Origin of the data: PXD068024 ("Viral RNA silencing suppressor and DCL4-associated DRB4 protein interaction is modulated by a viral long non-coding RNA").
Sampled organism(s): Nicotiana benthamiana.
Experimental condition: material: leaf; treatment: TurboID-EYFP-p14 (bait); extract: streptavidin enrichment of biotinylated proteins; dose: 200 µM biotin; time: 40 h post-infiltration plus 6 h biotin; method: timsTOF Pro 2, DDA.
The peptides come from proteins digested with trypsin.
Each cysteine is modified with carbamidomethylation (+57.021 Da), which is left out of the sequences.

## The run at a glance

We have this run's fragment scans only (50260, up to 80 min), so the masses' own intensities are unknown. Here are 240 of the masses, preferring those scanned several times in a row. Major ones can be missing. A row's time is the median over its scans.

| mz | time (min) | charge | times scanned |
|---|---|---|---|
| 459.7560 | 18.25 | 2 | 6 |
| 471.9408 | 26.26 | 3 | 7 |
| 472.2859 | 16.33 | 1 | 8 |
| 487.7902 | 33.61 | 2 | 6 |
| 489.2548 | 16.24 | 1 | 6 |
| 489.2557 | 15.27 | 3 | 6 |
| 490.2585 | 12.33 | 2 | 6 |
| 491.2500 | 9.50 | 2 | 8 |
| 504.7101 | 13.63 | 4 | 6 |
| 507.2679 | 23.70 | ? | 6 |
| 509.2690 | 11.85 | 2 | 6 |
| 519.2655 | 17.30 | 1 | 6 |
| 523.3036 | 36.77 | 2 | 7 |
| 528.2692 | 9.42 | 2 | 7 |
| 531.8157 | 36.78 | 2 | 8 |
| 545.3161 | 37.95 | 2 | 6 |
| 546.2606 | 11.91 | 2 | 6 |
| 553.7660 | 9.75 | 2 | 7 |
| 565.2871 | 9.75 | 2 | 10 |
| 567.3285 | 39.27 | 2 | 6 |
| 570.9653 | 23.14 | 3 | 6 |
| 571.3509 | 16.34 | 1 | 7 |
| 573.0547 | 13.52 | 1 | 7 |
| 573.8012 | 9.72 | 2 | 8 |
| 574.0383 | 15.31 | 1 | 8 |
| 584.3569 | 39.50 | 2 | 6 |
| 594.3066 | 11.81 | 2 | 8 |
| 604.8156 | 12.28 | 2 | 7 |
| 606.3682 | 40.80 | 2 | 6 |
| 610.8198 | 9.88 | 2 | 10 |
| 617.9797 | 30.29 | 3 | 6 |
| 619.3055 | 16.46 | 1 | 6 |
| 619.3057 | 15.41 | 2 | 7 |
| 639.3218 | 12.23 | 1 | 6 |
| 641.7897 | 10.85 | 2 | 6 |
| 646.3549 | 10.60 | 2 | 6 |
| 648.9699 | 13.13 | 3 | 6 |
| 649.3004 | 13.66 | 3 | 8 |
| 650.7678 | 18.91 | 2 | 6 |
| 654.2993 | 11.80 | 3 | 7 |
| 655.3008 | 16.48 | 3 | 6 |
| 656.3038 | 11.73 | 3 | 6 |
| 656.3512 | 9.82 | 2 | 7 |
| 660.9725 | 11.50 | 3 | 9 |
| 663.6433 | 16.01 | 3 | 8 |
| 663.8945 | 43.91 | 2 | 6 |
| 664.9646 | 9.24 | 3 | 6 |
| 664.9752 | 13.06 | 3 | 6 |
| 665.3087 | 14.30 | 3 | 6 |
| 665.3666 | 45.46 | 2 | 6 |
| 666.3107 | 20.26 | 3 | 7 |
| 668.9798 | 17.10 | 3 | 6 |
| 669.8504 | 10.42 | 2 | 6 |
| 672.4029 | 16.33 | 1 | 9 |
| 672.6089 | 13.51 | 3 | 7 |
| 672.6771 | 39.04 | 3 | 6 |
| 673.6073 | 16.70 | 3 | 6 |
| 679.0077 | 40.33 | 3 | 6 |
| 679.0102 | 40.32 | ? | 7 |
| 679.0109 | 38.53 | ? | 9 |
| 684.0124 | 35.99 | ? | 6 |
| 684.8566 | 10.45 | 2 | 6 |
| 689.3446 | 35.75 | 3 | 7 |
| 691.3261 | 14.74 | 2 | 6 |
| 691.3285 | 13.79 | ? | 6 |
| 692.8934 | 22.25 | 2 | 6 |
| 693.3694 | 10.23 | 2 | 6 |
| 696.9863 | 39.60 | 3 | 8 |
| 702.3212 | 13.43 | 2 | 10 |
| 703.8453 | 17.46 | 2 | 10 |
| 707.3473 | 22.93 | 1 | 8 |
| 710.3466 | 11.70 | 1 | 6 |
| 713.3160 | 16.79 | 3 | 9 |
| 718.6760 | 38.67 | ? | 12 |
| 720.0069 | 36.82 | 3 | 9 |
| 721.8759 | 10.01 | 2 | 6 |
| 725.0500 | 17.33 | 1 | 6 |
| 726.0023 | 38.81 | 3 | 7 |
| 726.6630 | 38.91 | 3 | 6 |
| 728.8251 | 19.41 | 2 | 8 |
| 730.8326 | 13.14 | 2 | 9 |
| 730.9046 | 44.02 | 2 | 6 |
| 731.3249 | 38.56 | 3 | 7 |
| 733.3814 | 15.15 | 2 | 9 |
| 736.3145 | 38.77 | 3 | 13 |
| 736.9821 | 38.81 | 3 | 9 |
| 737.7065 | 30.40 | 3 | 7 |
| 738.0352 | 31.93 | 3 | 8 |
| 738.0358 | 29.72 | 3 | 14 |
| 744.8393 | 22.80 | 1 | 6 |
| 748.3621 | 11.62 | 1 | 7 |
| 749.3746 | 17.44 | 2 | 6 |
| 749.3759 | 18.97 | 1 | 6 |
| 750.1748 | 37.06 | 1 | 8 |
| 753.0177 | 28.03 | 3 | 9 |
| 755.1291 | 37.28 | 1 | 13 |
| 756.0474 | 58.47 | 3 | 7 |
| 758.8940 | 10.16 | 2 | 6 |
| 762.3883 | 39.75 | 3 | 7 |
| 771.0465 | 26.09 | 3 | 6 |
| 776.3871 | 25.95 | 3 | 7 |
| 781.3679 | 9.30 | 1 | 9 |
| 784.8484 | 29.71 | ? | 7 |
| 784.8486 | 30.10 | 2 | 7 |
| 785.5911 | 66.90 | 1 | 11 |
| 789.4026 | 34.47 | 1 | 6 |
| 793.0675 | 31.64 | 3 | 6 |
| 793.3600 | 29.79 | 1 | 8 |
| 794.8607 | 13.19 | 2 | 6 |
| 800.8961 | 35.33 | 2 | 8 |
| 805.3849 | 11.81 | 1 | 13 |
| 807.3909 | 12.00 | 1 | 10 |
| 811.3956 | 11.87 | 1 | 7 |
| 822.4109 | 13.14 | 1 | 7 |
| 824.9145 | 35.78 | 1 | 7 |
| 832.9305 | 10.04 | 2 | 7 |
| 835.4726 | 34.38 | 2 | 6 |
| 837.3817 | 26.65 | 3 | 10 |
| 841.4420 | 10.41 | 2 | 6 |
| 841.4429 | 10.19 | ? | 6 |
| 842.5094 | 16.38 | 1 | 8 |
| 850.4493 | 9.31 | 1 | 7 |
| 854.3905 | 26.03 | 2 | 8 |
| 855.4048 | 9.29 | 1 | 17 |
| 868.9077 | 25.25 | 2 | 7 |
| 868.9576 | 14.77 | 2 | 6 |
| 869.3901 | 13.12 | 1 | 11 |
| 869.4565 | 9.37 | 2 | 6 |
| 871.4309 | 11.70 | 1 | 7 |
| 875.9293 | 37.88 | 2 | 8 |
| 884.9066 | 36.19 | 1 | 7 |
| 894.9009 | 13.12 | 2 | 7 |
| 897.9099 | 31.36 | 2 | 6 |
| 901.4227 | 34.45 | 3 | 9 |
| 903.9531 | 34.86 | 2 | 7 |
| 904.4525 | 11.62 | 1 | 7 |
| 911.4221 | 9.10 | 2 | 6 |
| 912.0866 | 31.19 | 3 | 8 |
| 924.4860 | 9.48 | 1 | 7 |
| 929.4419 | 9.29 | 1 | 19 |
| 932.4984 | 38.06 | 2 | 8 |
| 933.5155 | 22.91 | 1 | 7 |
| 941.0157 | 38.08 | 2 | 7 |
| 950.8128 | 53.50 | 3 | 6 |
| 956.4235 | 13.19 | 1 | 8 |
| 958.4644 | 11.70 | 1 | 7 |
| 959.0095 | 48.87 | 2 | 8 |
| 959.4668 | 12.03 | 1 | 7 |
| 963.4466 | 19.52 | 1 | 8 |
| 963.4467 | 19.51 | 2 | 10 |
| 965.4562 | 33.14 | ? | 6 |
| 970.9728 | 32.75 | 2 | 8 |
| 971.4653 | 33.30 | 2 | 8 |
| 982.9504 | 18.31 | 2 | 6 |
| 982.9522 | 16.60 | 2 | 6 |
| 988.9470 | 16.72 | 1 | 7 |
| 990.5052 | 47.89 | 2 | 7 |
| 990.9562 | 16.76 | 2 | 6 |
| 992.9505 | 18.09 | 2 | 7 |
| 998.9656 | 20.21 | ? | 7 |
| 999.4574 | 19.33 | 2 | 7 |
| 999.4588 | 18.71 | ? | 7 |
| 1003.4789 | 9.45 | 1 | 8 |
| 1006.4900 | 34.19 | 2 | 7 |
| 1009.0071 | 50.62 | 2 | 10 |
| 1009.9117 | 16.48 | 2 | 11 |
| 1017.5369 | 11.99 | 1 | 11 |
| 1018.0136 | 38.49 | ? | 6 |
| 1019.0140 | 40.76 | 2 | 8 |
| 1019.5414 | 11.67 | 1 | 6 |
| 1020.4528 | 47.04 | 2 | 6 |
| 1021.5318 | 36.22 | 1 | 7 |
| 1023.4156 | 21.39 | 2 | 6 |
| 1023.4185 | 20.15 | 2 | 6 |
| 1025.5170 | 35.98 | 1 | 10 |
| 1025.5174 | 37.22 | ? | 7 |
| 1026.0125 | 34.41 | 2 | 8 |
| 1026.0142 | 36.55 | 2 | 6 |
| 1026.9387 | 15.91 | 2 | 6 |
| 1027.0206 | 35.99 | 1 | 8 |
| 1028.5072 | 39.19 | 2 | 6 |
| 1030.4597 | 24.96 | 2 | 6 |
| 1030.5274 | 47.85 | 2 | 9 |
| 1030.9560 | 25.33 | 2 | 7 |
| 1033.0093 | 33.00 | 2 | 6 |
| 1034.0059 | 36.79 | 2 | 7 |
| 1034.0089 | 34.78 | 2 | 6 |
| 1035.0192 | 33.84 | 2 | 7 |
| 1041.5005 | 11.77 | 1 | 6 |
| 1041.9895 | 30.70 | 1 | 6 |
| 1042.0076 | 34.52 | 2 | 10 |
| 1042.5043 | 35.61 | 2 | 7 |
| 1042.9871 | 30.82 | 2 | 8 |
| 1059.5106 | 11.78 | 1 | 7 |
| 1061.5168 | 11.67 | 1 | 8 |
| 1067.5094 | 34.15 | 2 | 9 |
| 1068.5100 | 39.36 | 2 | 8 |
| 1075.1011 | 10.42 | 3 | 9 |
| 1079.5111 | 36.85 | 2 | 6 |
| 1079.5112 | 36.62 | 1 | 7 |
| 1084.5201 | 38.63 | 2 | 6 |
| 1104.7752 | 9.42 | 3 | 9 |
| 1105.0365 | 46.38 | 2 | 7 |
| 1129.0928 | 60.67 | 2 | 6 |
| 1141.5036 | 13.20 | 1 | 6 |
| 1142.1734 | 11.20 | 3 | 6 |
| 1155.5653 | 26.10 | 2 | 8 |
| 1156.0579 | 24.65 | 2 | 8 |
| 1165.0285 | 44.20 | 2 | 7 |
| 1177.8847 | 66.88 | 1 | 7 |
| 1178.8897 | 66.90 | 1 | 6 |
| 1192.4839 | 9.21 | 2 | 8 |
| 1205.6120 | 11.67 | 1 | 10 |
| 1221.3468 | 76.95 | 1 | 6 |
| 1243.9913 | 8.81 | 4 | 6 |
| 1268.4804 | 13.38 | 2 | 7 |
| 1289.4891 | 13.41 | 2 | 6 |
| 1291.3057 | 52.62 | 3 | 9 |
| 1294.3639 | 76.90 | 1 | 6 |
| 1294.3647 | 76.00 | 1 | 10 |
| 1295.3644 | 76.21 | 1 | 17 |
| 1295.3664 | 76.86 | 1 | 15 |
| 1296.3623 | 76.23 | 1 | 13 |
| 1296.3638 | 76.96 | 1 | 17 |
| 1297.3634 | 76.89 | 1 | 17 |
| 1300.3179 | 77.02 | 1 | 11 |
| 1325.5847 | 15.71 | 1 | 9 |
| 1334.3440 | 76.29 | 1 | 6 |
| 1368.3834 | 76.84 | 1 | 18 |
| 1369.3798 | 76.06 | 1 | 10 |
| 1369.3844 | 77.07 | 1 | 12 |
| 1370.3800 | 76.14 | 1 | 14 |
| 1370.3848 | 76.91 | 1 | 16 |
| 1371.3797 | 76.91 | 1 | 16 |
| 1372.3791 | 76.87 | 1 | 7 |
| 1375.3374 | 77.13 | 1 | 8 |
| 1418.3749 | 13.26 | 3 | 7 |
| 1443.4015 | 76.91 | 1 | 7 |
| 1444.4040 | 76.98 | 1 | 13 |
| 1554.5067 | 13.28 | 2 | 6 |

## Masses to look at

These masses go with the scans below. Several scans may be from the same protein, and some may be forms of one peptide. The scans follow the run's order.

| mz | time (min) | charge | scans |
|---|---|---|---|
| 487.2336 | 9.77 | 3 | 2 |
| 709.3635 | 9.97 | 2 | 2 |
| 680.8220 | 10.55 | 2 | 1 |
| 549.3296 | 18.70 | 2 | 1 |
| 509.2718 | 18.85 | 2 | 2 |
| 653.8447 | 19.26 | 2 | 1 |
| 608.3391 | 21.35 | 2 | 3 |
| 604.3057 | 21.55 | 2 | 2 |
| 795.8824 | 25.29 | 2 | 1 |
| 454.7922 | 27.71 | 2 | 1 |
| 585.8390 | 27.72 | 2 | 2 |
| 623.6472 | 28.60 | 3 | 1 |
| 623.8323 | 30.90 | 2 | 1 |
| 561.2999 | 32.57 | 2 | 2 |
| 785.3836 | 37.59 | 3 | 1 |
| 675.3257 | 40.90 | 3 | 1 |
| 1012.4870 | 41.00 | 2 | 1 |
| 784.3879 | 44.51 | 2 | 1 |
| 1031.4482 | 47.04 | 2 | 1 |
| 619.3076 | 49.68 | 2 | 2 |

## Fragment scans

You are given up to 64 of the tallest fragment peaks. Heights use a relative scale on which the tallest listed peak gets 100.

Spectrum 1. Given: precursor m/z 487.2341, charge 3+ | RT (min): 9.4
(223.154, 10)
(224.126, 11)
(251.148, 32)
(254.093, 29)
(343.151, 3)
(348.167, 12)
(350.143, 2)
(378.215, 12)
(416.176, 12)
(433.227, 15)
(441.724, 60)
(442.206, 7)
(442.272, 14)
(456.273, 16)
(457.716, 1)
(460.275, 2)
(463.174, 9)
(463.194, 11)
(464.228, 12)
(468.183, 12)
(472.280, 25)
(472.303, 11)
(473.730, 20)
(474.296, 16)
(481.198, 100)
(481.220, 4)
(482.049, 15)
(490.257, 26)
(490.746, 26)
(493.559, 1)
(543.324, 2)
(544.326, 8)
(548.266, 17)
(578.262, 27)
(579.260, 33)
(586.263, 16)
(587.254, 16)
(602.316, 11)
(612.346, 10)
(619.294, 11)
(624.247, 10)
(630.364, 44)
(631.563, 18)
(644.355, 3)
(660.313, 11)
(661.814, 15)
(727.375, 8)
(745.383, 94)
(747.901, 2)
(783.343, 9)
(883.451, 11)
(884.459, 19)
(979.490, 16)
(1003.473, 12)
Labelled peaks: y4 472.280, y5 +A 543.324, y6 +S 630.364, y7 +D 745.383, y8^2+ +H 441.724, y9 +P 979.490, y9^2+ 490.257, y12^2+ +IDD 661.814, b2 +HI 251.148, b4 +DD 481.198, b5 +P 578.262, y6-H2O 612.346, y7-H2O 727.375, b3-H2O 348.167, b4-H2O 463.194, a2 223.154, internal-DPH 350.143
Top hit: HIDDPHDSAPSIR, 0.99
Protein: Transcription elongation factor spt6 (LOC104249461, A0A1U7YJD0, Nicotiana sylvestris)

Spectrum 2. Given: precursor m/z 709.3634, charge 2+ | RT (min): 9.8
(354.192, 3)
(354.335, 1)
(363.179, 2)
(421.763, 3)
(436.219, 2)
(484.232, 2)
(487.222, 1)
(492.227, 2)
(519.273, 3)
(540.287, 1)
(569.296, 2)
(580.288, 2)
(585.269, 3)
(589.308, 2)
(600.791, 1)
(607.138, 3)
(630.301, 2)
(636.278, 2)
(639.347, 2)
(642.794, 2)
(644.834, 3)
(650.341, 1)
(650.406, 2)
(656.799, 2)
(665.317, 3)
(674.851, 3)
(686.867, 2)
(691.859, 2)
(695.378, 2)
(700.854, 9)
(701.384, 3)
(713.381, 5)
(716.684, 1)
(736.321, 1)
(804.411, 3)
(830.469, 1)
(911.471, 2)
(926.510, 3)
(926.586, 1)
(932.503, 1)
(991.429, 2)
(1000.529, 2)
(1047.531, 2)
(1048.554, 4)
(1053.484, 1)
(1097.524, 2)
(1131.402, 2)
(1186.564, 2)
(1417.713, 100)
Labelled peaks: y4 492.227, y7 +VNV 804.411, y8 +K 932.503, y9 +D 1047.531, y11^2+ +LQ 644.834, b6 713.381, b8 +NV 926.510, b6-H2O 695.378, b9-H2O^2+ 519.273, precursor-NH3^2+ 700.854, precursor 1417.713
Top hit: ELQDKVNVEESK, 0.90
Protein: a variant or close relative of Co-chaperone protein p23 (LOC104220652, A0A1U7VU22, Nicotiana sylvestris)

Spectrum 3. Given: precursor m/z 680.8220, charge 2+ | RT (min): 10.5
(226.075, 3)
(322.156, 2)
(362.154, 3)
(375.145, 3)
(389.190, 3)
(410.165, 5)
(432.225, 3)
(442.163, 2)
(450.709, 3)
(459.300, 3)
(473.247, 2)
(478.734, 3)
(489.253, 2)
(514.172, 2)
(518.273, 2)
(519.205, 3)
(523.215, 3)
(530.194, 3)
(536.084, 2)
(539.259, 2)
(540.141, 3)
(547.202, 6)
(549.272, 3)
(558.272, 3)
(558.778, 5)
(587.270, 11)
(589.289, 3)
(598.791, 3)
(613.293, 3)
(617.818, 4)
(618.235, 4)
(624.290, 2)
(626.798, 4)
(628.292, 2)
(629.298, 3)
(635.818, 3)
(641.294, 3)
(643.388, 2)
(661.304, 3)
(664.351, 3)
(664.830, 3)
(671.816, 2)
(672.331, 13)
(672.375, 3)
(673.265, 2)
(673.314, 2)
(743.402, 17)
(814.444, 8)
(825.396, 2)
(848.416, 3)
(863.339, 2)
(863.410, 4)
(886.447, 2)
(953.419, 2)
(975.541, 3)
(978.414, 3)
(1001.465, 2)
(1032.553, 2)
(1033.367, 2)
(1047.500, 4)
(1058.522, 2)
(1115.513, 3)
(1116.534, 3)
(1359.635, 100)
Labelled peaks: y3 +EQR 432.225, y6 +PTL 743.402, y7 +A 814.444, b4 375.145, b6 +GD 547.202, b7 +A 618.235, y12-H2O^2+ 628.292, a6 519.205, precursor-H2O^2+ 671.816
Top hit: STDAGDAPTLEQR, 0.90
Protein: Nuclear pore complex protein Nup155 (LOC104249584, A0A1U7Z059, Nicotiana sylvestris)

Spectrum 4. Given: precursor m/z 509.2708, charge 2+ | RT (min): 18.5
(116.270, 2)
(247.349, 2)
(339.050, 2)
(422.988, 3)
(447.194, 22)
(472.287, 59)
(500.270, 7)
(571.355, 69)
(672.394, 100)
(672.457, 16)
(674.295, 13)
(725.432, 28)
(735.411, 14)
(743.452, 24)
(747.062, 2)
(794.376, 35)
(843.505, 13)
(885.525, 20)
Labelled peaks: -
Top hit: unassigned

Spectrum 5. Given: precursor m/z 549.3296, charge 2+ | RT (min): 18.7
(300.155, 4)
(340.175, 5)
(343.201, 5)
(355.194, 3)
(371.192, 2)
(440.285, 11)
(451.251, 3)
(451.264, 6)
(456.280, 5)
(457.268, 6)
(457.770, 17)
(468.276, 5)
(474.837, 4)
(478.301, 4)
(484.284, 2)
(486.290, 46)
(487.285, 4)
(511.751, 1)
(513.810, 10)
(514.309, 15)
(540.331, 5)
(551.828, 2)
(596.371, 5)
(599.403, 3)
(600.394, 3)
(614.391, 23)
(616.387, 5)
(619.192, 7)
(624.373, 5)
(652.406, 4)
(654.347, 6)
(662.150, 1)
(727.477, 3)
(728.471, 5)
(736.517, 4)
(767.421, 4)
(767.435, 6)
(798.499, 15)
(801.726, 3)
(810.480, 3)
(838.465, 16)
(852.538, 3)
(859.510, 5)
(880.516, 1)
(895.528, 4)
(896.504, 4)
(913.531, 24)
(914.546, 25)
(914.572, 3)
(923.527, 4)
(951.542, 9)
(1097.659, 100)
Labelled peaks: y4 486.290, y5 +K 614.391, y6 +L 727.477, y7 +A 798.499, y8 +D 913.531, y8^2+ 457.268, y9^2+ +L 513.810, b3 +ALD 300.155, b4 +A 371.192, b5 +L 484.284, b8 +KPE 838.465, b9 +L 951.542, y4-H2O 468.276, y5-H2O 596.371, y8-H2O 895.528, y8-NH3 896.504, a5 456.280, precursor-H2O^2+ 540.331, precursor 1097.659, internal-KPE 355.194
Top hit: ALDALKPELK, 0.99
Protein: malate dehydrogenase (LOC104227965, A0A1U7WVE0, Nicotiana sylvestris)

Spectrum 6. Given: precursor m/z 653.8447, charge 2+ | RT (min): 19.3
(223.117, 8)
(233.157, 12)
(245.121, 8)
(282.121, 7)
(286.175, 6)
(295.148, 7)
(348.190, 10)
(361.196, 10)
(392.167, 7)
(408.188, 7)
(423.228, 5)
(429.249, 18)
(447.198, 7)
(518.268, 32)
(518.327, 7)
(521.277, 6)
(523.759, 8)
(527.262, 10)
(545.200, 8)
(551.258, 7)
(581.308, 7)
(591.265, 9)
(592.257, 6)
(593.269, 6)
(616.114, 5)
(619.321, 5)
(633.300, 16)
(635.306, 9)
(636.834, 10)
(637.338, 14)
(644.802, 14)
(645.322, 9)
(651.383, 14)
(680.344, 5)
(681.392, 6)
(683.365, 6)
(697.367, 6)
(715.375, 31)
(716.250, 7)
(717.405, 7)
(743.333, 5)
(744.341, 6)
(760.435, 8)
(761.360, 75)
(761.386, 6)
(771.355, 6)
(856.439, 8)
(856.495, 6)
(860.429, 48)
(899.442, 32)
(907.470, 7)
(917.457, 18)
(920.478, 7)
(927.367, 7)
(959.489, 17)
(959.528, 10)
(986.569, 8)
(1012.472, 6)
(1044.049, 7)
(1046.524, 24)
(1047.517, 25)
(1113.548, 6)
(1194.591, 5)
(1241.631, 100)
Labelled peaks: y4 518.268, y5 +D 633.300, y6 +Q 761.360, y7 +V 860.429, y8 +V 959.489, y9 +S 1046.524, y9^2+ 523.759, b3 +LFS 348.190, b8 917.457, y2-NH3 245.121, y6-H2O 743.333, y6-NH3 744.341, b4-H2O 429.249, precursor-NH3^2+ 645.322, internal-SVV 286.175
Top hit: LFSVVQDQQSR, 0.99
Protein: U3 small nucleolar RNA-associated protein 21 homolog (LOC104230197, A0A1U7X2Y1, Nicotiana sylvestris)

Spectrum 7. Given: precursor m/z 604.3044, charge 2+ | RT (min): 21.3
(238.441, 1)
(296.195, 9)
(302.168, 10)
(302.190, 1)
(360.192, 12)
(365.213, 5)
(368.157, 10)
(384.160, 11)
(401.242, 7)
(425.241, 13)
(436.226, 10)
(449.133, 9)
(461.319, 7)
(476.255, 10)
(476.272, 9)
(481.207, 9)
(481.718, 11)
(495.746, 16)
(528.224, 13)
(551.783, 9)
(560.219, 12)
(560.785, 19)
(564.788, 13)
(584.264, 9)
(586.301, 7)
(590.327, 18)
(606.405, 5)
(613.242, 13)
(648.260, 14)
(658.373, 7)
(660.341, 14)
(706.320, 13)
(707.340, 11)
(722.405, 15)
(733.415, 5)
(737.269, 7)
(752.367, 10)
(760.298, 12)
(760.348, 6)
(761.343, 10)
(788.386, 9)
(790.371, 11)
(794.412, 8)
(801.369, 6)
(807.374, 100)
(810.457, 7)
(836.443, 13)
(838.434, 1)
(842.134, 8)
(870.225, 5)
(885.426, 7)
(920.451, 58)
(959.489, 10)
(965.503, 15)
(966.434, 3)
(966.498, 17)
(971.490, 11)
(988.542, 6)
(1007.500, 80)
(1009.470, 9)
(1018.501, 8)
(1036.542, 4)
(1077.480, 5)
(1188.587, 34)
Labelled peaks: y4 476.272, y6 +DD 706.320, y7 +T 807.374, y8 +L 920.451, y9 +S 1007.500, y10^2+ +L 560.785, b4 401.242, y10-H2O^2+ 551.783
Top hit: SLSLTDDDLTK, 0.99
Protein: Uncharacterized protein LOC104243458 (LOC104243458, A0A1U7Y1D4, Nicotiana sylvestris)

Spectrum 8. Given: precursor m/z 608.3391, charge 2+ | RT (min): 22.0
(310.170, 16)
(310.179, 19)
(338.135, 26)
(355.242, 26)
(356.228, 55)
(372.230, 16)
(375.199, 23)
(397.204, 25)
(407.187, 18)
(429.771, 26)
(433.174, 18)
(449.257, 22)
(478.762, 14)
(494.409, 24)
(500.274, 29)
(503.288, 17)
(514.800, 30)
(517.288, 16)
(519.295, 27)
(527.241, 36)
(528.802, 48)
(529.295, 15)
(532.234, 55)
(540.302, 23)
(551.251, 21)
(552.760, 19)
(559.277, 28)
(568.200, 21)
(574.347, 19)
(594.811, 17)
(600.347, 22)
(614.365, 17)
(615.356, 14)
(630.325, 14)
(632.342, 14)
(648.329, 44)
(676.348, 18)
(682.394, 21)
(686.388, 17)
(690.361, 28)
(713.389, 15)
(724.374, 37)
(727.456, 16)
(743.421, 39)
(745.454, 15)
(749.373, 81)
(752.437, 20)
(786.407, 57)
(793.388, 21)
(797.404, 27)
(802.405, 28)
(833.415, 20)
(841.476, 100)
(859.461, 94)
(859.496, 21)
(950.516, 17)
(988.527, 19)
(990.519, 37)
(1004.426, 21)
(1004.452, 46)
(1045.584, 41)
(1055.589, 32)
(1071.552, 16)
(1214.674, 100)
Labelled peaks: y8 841.476, y9 +F 988.527, y10 +G 1045.584, b4 375.199, b8 859.461, b9^2+ +P 478.762, b10 +V 1055.589, b7-NH3 713.389, b10-H2O^2+ 519.295
Top hit: GIGFVQKEPVAA, 0.99
Protein: malate dehydrogenase (LOC104227965, A0A1U7WVE0, Nicotiana sylvestris)

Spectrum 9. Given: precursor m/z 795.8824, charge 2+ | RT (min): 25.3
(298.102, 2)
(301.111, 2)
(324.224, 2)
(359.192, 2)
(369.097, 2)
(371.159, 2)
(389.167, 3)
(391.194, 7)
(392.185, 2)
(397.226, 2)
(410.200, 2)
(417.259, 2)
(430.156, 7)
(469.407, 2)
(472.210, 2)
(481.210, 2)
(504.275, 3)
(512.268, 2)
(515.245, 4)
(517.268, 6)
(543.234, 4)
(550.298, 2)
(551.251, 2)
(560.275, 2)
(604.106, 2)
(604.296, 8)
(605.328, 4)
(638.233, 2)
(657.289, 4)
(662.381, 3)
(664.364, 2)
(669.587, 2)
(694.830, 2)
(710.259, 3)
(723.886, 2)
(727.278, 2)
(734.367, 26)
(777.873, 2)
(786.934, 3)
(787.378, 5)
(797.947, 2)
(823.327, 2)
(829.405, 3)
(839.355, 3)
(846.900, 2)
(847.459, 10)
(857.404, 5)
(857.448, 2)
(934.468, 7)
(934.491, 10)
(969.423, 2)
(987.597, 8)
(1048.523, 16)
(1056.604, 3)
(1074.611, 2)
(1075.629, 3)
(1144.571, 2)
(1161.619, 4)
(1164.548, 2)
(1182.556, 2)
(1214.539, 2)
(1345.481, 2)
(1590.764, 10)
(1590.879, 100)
Labelled peaks: y3 +SER 391.194, y4 +L 504.275, y5 +T 605.328, y6 +E 734.367, y7 +I 847.459, y8 +S 934.491, y9 +N 1048.523, y10 +L 1161.619, b3 +AND 301.111, b4 +E 430.156, b5 +L 543.234, b6 +N 657.289, b8 +SI 857.404, y10-NH3 1144.571, y12-NH3^2+ 694.830, b7-NH3 727.278, b9-NH3 969.423, b11-H2O 1182.556, a5 515.245, a8 829.405, precursor-NH3^2+ 787.378, precursor 1590.764
Top hit: ANDELNSIETLSER, 0.99
Protein: ATP-dependent RNA helicase (LOC104232883, A0A1U7XDE2, Nicotiana sylvestris)

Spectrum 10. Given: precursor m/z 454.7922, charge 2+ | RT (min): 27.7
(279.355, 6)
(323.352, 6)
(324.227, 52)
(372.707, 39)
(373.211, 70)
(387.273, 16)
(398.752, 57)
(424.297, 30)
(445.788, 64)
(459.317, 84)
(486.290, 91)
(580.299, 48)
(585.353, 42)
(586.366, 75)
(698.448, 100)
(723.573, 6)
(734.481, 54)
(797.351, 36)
Labelled peaks: y3 +PEK 373.211, y4 +L 486.290, y5 +V 585.353, y6 +L 698.448, b3 +LPL 324.227, precursor-H2O^2+ 445.788
Top hit: LPLVLPEK, 0.99
Protein: DNA-binding protein BIN4 isoform X1 (LOC104224868, A0A1U7W8C9, Nicotiana sylvestris)

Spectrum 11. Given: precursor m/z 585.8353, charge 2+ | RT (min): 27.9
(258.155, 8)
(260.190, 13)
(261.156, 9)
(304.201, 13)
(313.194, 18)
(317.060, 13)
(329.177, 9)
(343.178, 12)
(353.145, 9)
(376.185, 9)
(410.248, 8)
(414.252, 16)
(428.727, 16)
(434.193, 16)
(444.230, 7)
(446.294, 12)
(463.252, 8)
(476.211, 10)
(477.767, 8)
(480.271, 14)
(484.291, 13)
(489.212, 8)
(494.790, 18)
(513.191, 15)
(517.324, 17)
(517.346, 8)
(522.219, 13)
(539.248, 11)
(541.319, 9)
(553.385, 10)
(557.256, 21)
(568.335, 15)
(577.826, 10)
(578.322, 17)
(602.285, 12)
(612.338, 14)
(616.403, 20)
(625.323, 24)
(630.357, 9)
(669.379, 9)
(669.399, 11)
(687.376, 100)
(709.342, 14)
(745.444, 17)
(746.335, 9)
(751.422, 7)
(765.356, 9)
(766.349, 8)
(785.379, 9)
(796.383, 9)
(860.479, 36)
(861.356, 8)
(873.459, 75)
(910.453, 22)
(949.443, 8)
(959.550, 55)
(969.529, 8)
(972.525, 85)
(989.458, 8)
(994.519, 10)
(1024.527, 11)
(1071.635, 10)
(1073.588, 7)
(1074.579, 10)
Labelled peaks: y6 630.357, y7 +G 687.376, y8 +W 873.459, y9 +V 972.525, b4 484.291, b5 +G 541.319, y9-H2O^2+ 477.767, internal-VWG 343.178
Top hit: VVVWGTGSPLR, 0.90
Protein: GDP-L-fucose synthase (LOC104249288, A0A1U7YIR0, Nicotiana sylvestris)

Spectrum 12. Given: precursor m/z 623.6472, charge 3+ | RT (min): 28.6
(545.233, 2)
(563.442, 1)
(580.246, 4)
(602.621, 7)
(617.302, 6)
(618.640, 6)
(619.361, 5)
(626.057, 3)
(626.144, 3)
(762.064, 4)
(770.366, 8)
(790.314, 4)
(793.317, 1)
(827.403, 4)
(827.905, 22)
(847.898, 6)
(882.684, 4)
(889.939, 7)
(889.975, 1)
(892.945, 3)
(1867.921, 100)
Labelled peaks: -
Top hit: none found

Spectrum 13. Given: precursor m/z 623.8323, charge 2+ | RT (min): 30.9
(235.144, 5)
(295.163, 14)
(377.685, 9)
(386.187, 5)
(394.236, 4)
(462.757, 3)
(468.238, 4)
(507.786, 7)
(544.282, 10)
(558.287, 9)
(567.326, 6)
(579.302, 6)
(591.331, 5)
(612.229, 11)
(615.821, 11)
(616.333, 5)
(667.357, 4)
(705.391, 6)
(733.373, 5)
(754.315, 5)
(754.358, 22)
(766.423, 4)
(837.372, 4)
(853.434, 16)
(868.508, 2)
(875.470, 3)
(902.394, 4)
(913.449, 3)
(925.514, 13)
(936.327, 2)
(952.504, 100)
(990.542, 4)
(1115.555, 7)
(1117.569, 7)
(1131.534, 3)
Labelled peaks: y2 +YL 295.163, y3 +V 394.236, y6 +PDV 705.391, b3 +WAQ 386.187, b6 +RPD 754.358, b6^2+ 377.685, b7 +V 853.434, b8 +V 952.504, b9 +Y 1115.555, b9^2+ 558.287, b8-NH3^2+ 468.238
Top hit: WAQRPDVVYL, 0.99
Protein: Co-chaperone protein p23 (LOC104220652, A0A1U7VU22, Nicotiana sylvestris)

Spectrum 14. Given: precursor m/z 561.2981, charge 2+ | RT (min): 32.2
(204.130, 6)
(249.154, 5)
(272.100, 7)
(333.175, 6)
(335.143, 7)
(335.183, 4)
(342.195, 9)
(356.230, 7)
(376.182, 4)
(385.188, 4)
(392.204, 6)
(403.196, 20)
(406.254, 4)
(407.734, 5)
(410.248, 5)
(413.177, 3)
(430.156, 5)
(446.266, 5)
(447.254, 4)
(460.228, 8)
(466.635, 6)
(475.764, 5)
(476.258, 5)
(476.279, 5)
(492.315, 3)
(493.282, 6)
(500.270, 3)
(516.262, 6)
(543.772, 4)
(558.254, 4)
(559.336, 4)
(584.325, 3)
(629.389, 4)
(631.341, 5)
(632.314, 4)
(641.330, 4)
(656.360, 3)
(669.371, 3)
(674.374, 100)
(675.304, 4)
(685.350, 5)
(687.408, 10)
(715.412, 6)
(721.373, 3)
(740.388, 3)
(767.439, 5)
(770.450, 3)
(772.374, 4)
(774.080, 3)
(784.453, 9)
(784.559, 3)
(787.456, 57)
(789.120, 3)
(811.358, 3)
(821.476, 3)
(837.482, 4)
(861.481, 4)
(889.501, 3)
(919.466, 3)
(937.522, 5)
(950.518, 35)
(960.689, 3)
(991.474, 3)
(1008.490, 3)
Labelled peaks: y3 +EGK 333.175, y4 +L 446.266, y5 +L 559.336, y6 +D 674.374, y7 +I 787.456, y8 +Y 950.518, y8^2+ 475.764, y6-H2O 656.360, b7-NH3 772.374
Top hit: GNYIDLLEGK, 0.99
Protein: U3 small nucleolar RNA-associated protein 21 homolog (LOC104230197, A0A1U7X2Y1, Nicotiana sylvestris)

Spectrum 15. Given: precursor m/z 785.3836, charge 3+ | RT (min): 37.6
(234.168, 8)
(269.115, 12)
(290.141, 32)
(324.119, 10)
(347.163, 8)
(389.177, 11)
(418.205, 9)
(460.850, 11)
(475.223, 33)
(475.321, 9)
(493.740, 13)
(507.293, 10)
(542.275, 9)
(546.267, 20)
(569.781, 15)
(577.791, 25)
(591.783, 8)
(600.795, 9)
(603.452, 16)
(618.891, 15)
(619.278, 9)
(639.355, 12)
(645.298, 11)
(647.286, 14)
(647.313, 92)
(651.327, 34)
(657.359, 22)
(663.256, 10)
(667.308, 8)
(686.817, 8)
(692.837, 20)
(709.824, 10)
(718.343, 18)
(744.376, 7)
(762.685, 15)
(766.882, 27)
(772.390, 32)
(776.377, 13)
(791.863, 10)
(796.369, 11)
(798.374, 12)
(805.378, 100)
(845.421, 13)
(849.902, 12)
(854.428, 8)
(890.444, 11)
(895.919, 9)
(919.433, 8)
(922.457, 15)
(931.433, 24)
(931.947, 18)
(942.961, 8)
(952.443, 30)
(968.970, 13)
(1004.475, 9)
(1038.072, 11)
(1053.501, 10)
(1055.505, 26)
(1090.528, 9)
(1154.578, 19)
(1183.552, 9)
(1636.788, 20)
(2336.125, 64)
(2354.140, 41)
Labelled peaks: y2 +DR 290.141, y3 +G 347.163, y4 +A 418.205, y5 +G 475.223, y6 +A 546.267, y7 +T 647.313, y8 +A 718.343, y9 +S 805.378, y10 +F 952.443, y11 +T 1053.501, y12^2+ +F 600.795, y16^2+ 791.863, b6 657.359, b7 +D 772.390, b10 +PEG 1055.505, b11 +V 1154.578, b11^2+ 577.791, b12^2+ +F 651.327, b15 +TFS 1636.788, b16^2+ +A 854.428, b19^2+ +TAG 968.970, b20^2+ +A 1004.475, b22^2+ +GD 1090.528, y12-NH3 1183.552, y12-H2O^2+ 591.783, b6-H2O 639.355, b13-H2O^2+ 692.837, b14-NH3^2+ 766.882, b16-H2O^2+ 845.421, b17-H2O^2+ 895.919, b18-NH3^2+ 931.947, precursor 2354.140
Top hit: DSKVNLDPEGVFTFSATAGAGDR, 0.99
Protein: Co-chaperone protein p23 (LOC104220652, A0A1U7VU22, Nicotiana sylvestris)

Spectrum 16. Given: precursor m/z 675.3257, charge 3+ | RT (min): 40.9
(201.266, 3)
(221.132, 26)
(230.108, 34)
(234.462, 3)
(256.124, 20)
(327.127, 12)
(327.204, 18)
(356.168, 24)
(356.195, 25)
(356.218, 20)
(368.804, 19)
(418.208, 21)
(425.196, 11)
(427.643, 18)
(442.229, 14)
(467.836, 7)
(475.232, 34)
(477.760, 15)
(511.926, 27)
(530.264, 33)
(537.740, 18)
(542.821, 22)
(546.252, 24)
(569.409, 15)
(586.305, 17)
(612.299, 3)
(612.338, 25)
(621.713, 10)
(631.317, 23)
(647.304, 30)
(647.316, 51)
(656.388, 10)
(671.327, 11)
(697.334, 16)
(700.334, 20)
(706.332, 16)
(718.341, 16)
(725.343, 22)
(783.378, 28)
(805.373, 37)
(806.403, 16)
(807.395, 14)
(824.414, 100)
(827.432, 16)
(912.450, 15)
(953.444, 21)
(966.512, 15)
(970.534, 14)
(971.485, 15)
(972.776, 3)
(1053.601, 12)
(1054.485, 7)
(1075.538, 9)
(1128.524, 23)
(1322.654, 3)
Compared with scan 15, this peptide measures about 330.17 Da lighter. Shared peaks include that scan's y4, y5, y7, y8 and y9. Moved by the same mass: scan 15's b10 to 725.343 (b7 here), b11 to 824.414 (b8 here).
Labelled peaks: y4 418.208, y5 +G 475.232, y7 +TA 647.316, y8 +A 718.341, y9 +S 805.373, b3 +VNL 327.204, b4 +D 442.229, b7 +PEG 725.343, b8 +V 824.414, b9 +F 971.485, y8-H2O 700.334, y16-NH3^2+ 783.378, b4-NH3 425.196, b8-H2O 806.403, b8-NH3 807.395, internal-PEGVF 530.264
Top hit: VNLDPEGVFTFSATAGAGDR, 0.99
Protein: Co-chaperone protein p23 (LOC104220652, A0A1U7VU22, Nicotiana sylvestris)

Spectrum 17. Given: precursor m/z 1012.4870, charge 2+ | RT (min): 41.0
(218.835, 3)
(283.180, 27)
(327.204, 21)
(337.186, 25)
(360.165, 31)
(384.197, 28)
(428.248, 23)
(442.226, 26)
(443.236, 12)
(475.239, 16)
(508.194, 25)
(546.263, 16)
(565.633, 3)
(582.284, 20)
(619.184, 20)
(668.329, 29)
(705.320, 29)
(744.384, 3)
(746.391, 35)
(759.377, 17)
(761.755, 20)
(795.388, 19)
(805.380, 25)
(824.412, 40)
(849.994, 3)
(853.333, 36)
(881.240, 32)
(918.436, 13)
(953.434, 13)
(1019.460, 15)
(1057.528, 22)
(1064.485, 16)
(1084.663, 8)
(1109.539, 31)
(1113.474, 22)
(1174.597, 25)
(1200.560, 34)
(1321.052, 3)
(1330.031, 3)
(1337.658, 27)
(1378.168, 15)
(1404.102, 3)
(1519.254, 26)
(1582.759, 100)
Same neutral mass as scan 16, at another charge and at about the same time. The peaks in common include that scan's b3, b4, b8 and y9.
Labelled peaks: y6 546.263, y9 +SAT 805.380, y12 +FTF 1200.560, y16 1582.759, b3 +VNL 327.204, b4 +D 442.226, b6 +PE 668.329, b8 +GV 824.412
Top hit: VNLDPEGVFTFSATAGAGDR, 0.90
Protein: Co-chaperone protein p23 (LOC104220652, A0A1U7VU22, Nicotiana sylvestris)

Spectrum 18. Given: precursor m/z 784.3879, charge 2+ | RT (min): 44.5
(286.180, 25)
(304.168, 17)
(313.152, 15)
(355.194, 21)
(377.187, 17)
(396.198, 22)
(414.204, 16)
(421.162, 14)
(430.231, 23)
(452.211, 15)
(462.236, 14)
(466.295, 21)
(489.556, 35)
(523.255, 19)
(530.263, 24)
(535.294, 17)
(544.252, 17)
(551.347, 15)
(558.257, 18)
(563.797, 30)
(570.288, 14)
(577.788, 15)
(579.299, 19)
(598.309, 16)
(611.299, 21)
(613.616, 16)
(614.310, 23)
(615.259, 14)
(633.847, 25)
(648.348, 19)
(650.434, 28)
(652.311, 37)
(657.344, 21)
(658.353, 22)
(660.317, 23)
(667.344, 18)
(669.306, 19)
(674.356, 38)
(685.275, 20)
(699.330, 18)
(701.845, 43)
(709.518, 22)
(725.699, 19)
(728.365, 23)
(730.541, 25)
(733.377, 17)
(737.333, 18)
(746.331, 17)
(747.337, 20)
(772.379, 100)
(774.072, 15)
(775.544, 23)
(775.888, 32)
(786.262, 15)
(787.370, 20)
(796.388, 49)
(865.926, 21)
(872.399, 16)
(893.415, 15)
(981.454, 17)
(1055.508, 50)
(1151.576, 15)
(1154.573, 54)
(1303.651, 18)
Against scan 15, this peptide measures about 786.37 Da lighter. The peaks in common include that scan's b6, b7, b10, b11 and b11^2+.
Labelled peaks: y3 +FTF 414.204, y5 +GV 570.288, y6 +E 699.330, y7 +P 796.388, b4 430.231, b6 +NL 657.344, b7 +D 772.379, b10 +PEG 1055.508, b11 +V 1154.573, b11^2+ 577.788, b13^2+ +FT 701.845, y3-H2O 396.198, y8-H2O 893.415, y12-H2O^2+ 674.356, b3-H2O 313.152, b9-NH3 981.454, internal-GVF 304.168, internal-PEGVF 530.263
Top hit: DSKVNLDPEGVFTF, 0.99
Protein: Co-chaperone protein p23 (LOC104220652, A0A1U7VU22, Nicotiana sylvestris)

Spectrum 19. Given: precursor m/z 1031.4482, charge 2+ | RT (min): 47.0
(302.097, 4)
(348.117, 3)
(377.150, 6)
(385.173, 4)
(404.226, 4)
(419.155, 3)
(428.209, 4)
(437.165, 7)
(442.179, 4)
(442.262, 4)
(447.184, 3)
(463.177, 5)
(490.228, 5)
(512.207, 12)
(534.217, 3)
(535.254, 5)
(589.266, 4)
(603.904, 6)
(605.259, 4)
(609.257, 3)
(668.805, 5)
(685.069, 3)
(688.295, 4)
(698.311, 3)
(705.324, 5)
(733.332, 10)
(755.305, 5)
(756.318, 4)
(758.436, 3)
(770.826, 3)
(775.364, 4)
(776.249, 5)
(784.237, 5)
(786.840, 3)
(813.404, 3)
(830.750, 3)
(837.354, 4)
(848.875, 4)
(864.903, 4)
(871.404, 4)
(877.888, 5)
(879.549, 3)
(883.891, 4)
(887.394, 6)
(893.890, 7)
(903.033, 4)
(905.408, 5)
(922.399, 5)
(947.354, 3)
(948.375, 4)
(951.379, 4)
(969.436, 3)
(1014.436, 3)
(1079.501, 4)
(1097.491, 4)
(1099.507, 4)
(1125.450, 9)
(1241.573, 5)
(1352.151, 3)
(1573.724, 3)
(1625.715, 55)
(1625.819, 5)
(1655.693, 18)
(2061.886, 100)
Labelled peaks: -
Top hit: not identified

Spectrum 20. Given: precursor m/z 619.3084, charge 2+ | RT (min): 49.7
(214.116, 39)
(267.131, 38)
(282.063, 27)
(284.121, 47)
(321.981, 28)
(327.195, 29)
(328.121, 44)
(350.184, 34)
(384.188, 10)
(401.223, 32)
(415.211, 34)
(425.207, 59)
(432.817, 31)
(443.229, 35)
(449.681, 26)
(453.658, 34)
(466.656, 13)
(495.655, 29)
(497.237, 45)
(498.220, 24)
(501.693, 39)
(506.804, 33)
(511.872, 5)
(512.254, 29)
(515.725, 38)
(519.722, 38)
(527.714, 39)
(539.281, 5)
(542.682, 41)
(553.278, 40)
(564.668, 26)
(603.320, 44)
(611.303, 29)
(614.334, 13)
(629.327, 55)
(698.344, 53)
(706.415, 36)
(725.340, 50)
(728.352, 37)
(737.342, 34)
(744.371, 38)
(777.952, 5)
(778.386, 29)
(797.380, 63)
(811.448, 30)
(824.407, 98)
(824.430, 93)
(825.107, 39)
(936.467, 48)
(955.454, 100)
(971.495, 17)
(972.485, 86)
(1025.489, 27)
Against scan 16, the neutral mass is about 786.35 Da lighter. Recurring here: that scan's b3, b7 and b8.
Labelled peaks: y2 +TF 267.131, b2 +VN 214.116, b3 +L 327.195, b5 +DP 539.281, b7 +EG 725.340, b8 +V 824.407
Top hit: VNLDPEGVFTF, 0.80; other, 0.20
Protein: Co-chaperone protein p23 (LOC104220652, A0A1U7VU22, Nicotiana sylvestris), if the peptide is right

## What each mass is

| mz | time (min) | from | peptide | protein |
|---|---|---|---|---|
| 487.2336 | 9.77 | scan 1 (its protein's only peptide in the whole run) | HIDDPHDSAPSIR | Transcription elongation factor spt6 (A0A1U7YJD0) (rests on one peptide) |
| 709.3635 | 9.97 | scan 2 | ELQDKVNVEESK | a variant or close relative of Co-chaperone protein p23 (A0A1U7VU22) |
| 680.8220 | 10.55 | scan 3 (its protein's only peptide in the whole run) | STDAGDAPTLEQR | Nuclear pore complex protein Nup155 (A0A1U7Z059) (rests on one peptide) |
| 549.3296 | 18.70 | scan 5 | ALDALKPELK | malate dehydrogenase (A0A1U7WVE0) |
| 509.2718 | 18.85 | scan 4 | not assigned | - |
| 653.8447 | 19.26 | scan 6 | LFSVVQDQQSR | U3 small nucleolar RNA-associated protein 21 homolog (A0A1U7X2Y1) |
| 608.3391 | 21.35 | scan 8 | GIGFVQKEPVAA | malate dehydrogenase (A0A1U7WVE0) |
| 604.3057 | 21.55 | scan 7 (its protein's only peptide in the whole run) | SLSLTDDDLTK | Uncharacterized protein LOC104243458 (A0A1U7Y1D4) (rests on one peptide) |
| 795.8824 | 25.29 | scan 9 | ANDELNSIETLSER | ATP-dependent RNA helicase (A0A1U7XDE2) |
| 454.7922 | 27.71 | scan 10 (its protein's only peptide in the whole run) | LPLVLPEK | DNA-binding protein BIN4 isoform X1 (A0A1U7W8C9) (rests on one peptide) |
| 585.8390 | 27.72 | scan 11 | VVVWGTGSPLR | GDP-L-fucose synthase (A0A1U7YIR0) |
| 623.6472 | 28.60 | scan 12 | not assigned | - |
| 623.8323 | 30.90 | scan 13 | WAQRPDVVYL | Co-chaperone protein p23 (A0A1U7VU22) |
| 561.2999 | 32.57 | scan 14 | GNYIDLLEGK | U3 small nucleolar RNA-associated protein 21 homolog (A0A1U7X2Y1) |
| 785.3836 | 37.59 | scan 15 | DSKVNLDPEGVFTFSATAGAGDR | Co-chaperone protein p23 (A0A1U7VU22) |
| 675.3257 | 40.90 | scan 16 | VNLDPEGVFTFSATAGAGDR | Co-chaperone protein p23 (A0A1U7VU22) |
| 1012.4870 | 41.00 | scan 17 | VNLDPEGVFTFSATAGAGDR | Co-chaperone protein p23 (A0A1U7VU22) |
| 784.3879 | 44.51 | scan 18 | DSKVNLDPEGVFTF | Co-chaperone protein p23 (A0A1U7VU22) |
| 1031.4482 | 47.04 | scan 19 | not assigned | - |
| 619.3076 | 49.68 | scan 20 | VNLDPEGVFTF (uncertain) | Co-chaperone protein p23 (A0A1U7VU22), if the peptide is right |

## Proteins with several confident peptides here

- Scans 2, 13, 15, 16, 17 and 18: 5 peptides of Co-chaperone protein p23 (LOC104220652, A0A1U7VU22, Nicotiana sylvestris) or of its close relatives. Scan 20 may belong here too.
- Scans 5 and 8: 2 peptides of malate dehydrogenase (LOC104227965, A0A1U7WVE0, Nicotiana sylvestris). These scans cover residues 415-424 and 430-441 of its 441 residues.
- Scans 6 and 14: 2 peptides of U3 small nucleolar RNA-associated protein 21 homolog (LOC104230197, A0A1U7X2Y1, Nicotiana sylvestris). These scans cover residues 340-350 and 460-469 of its 907 residues.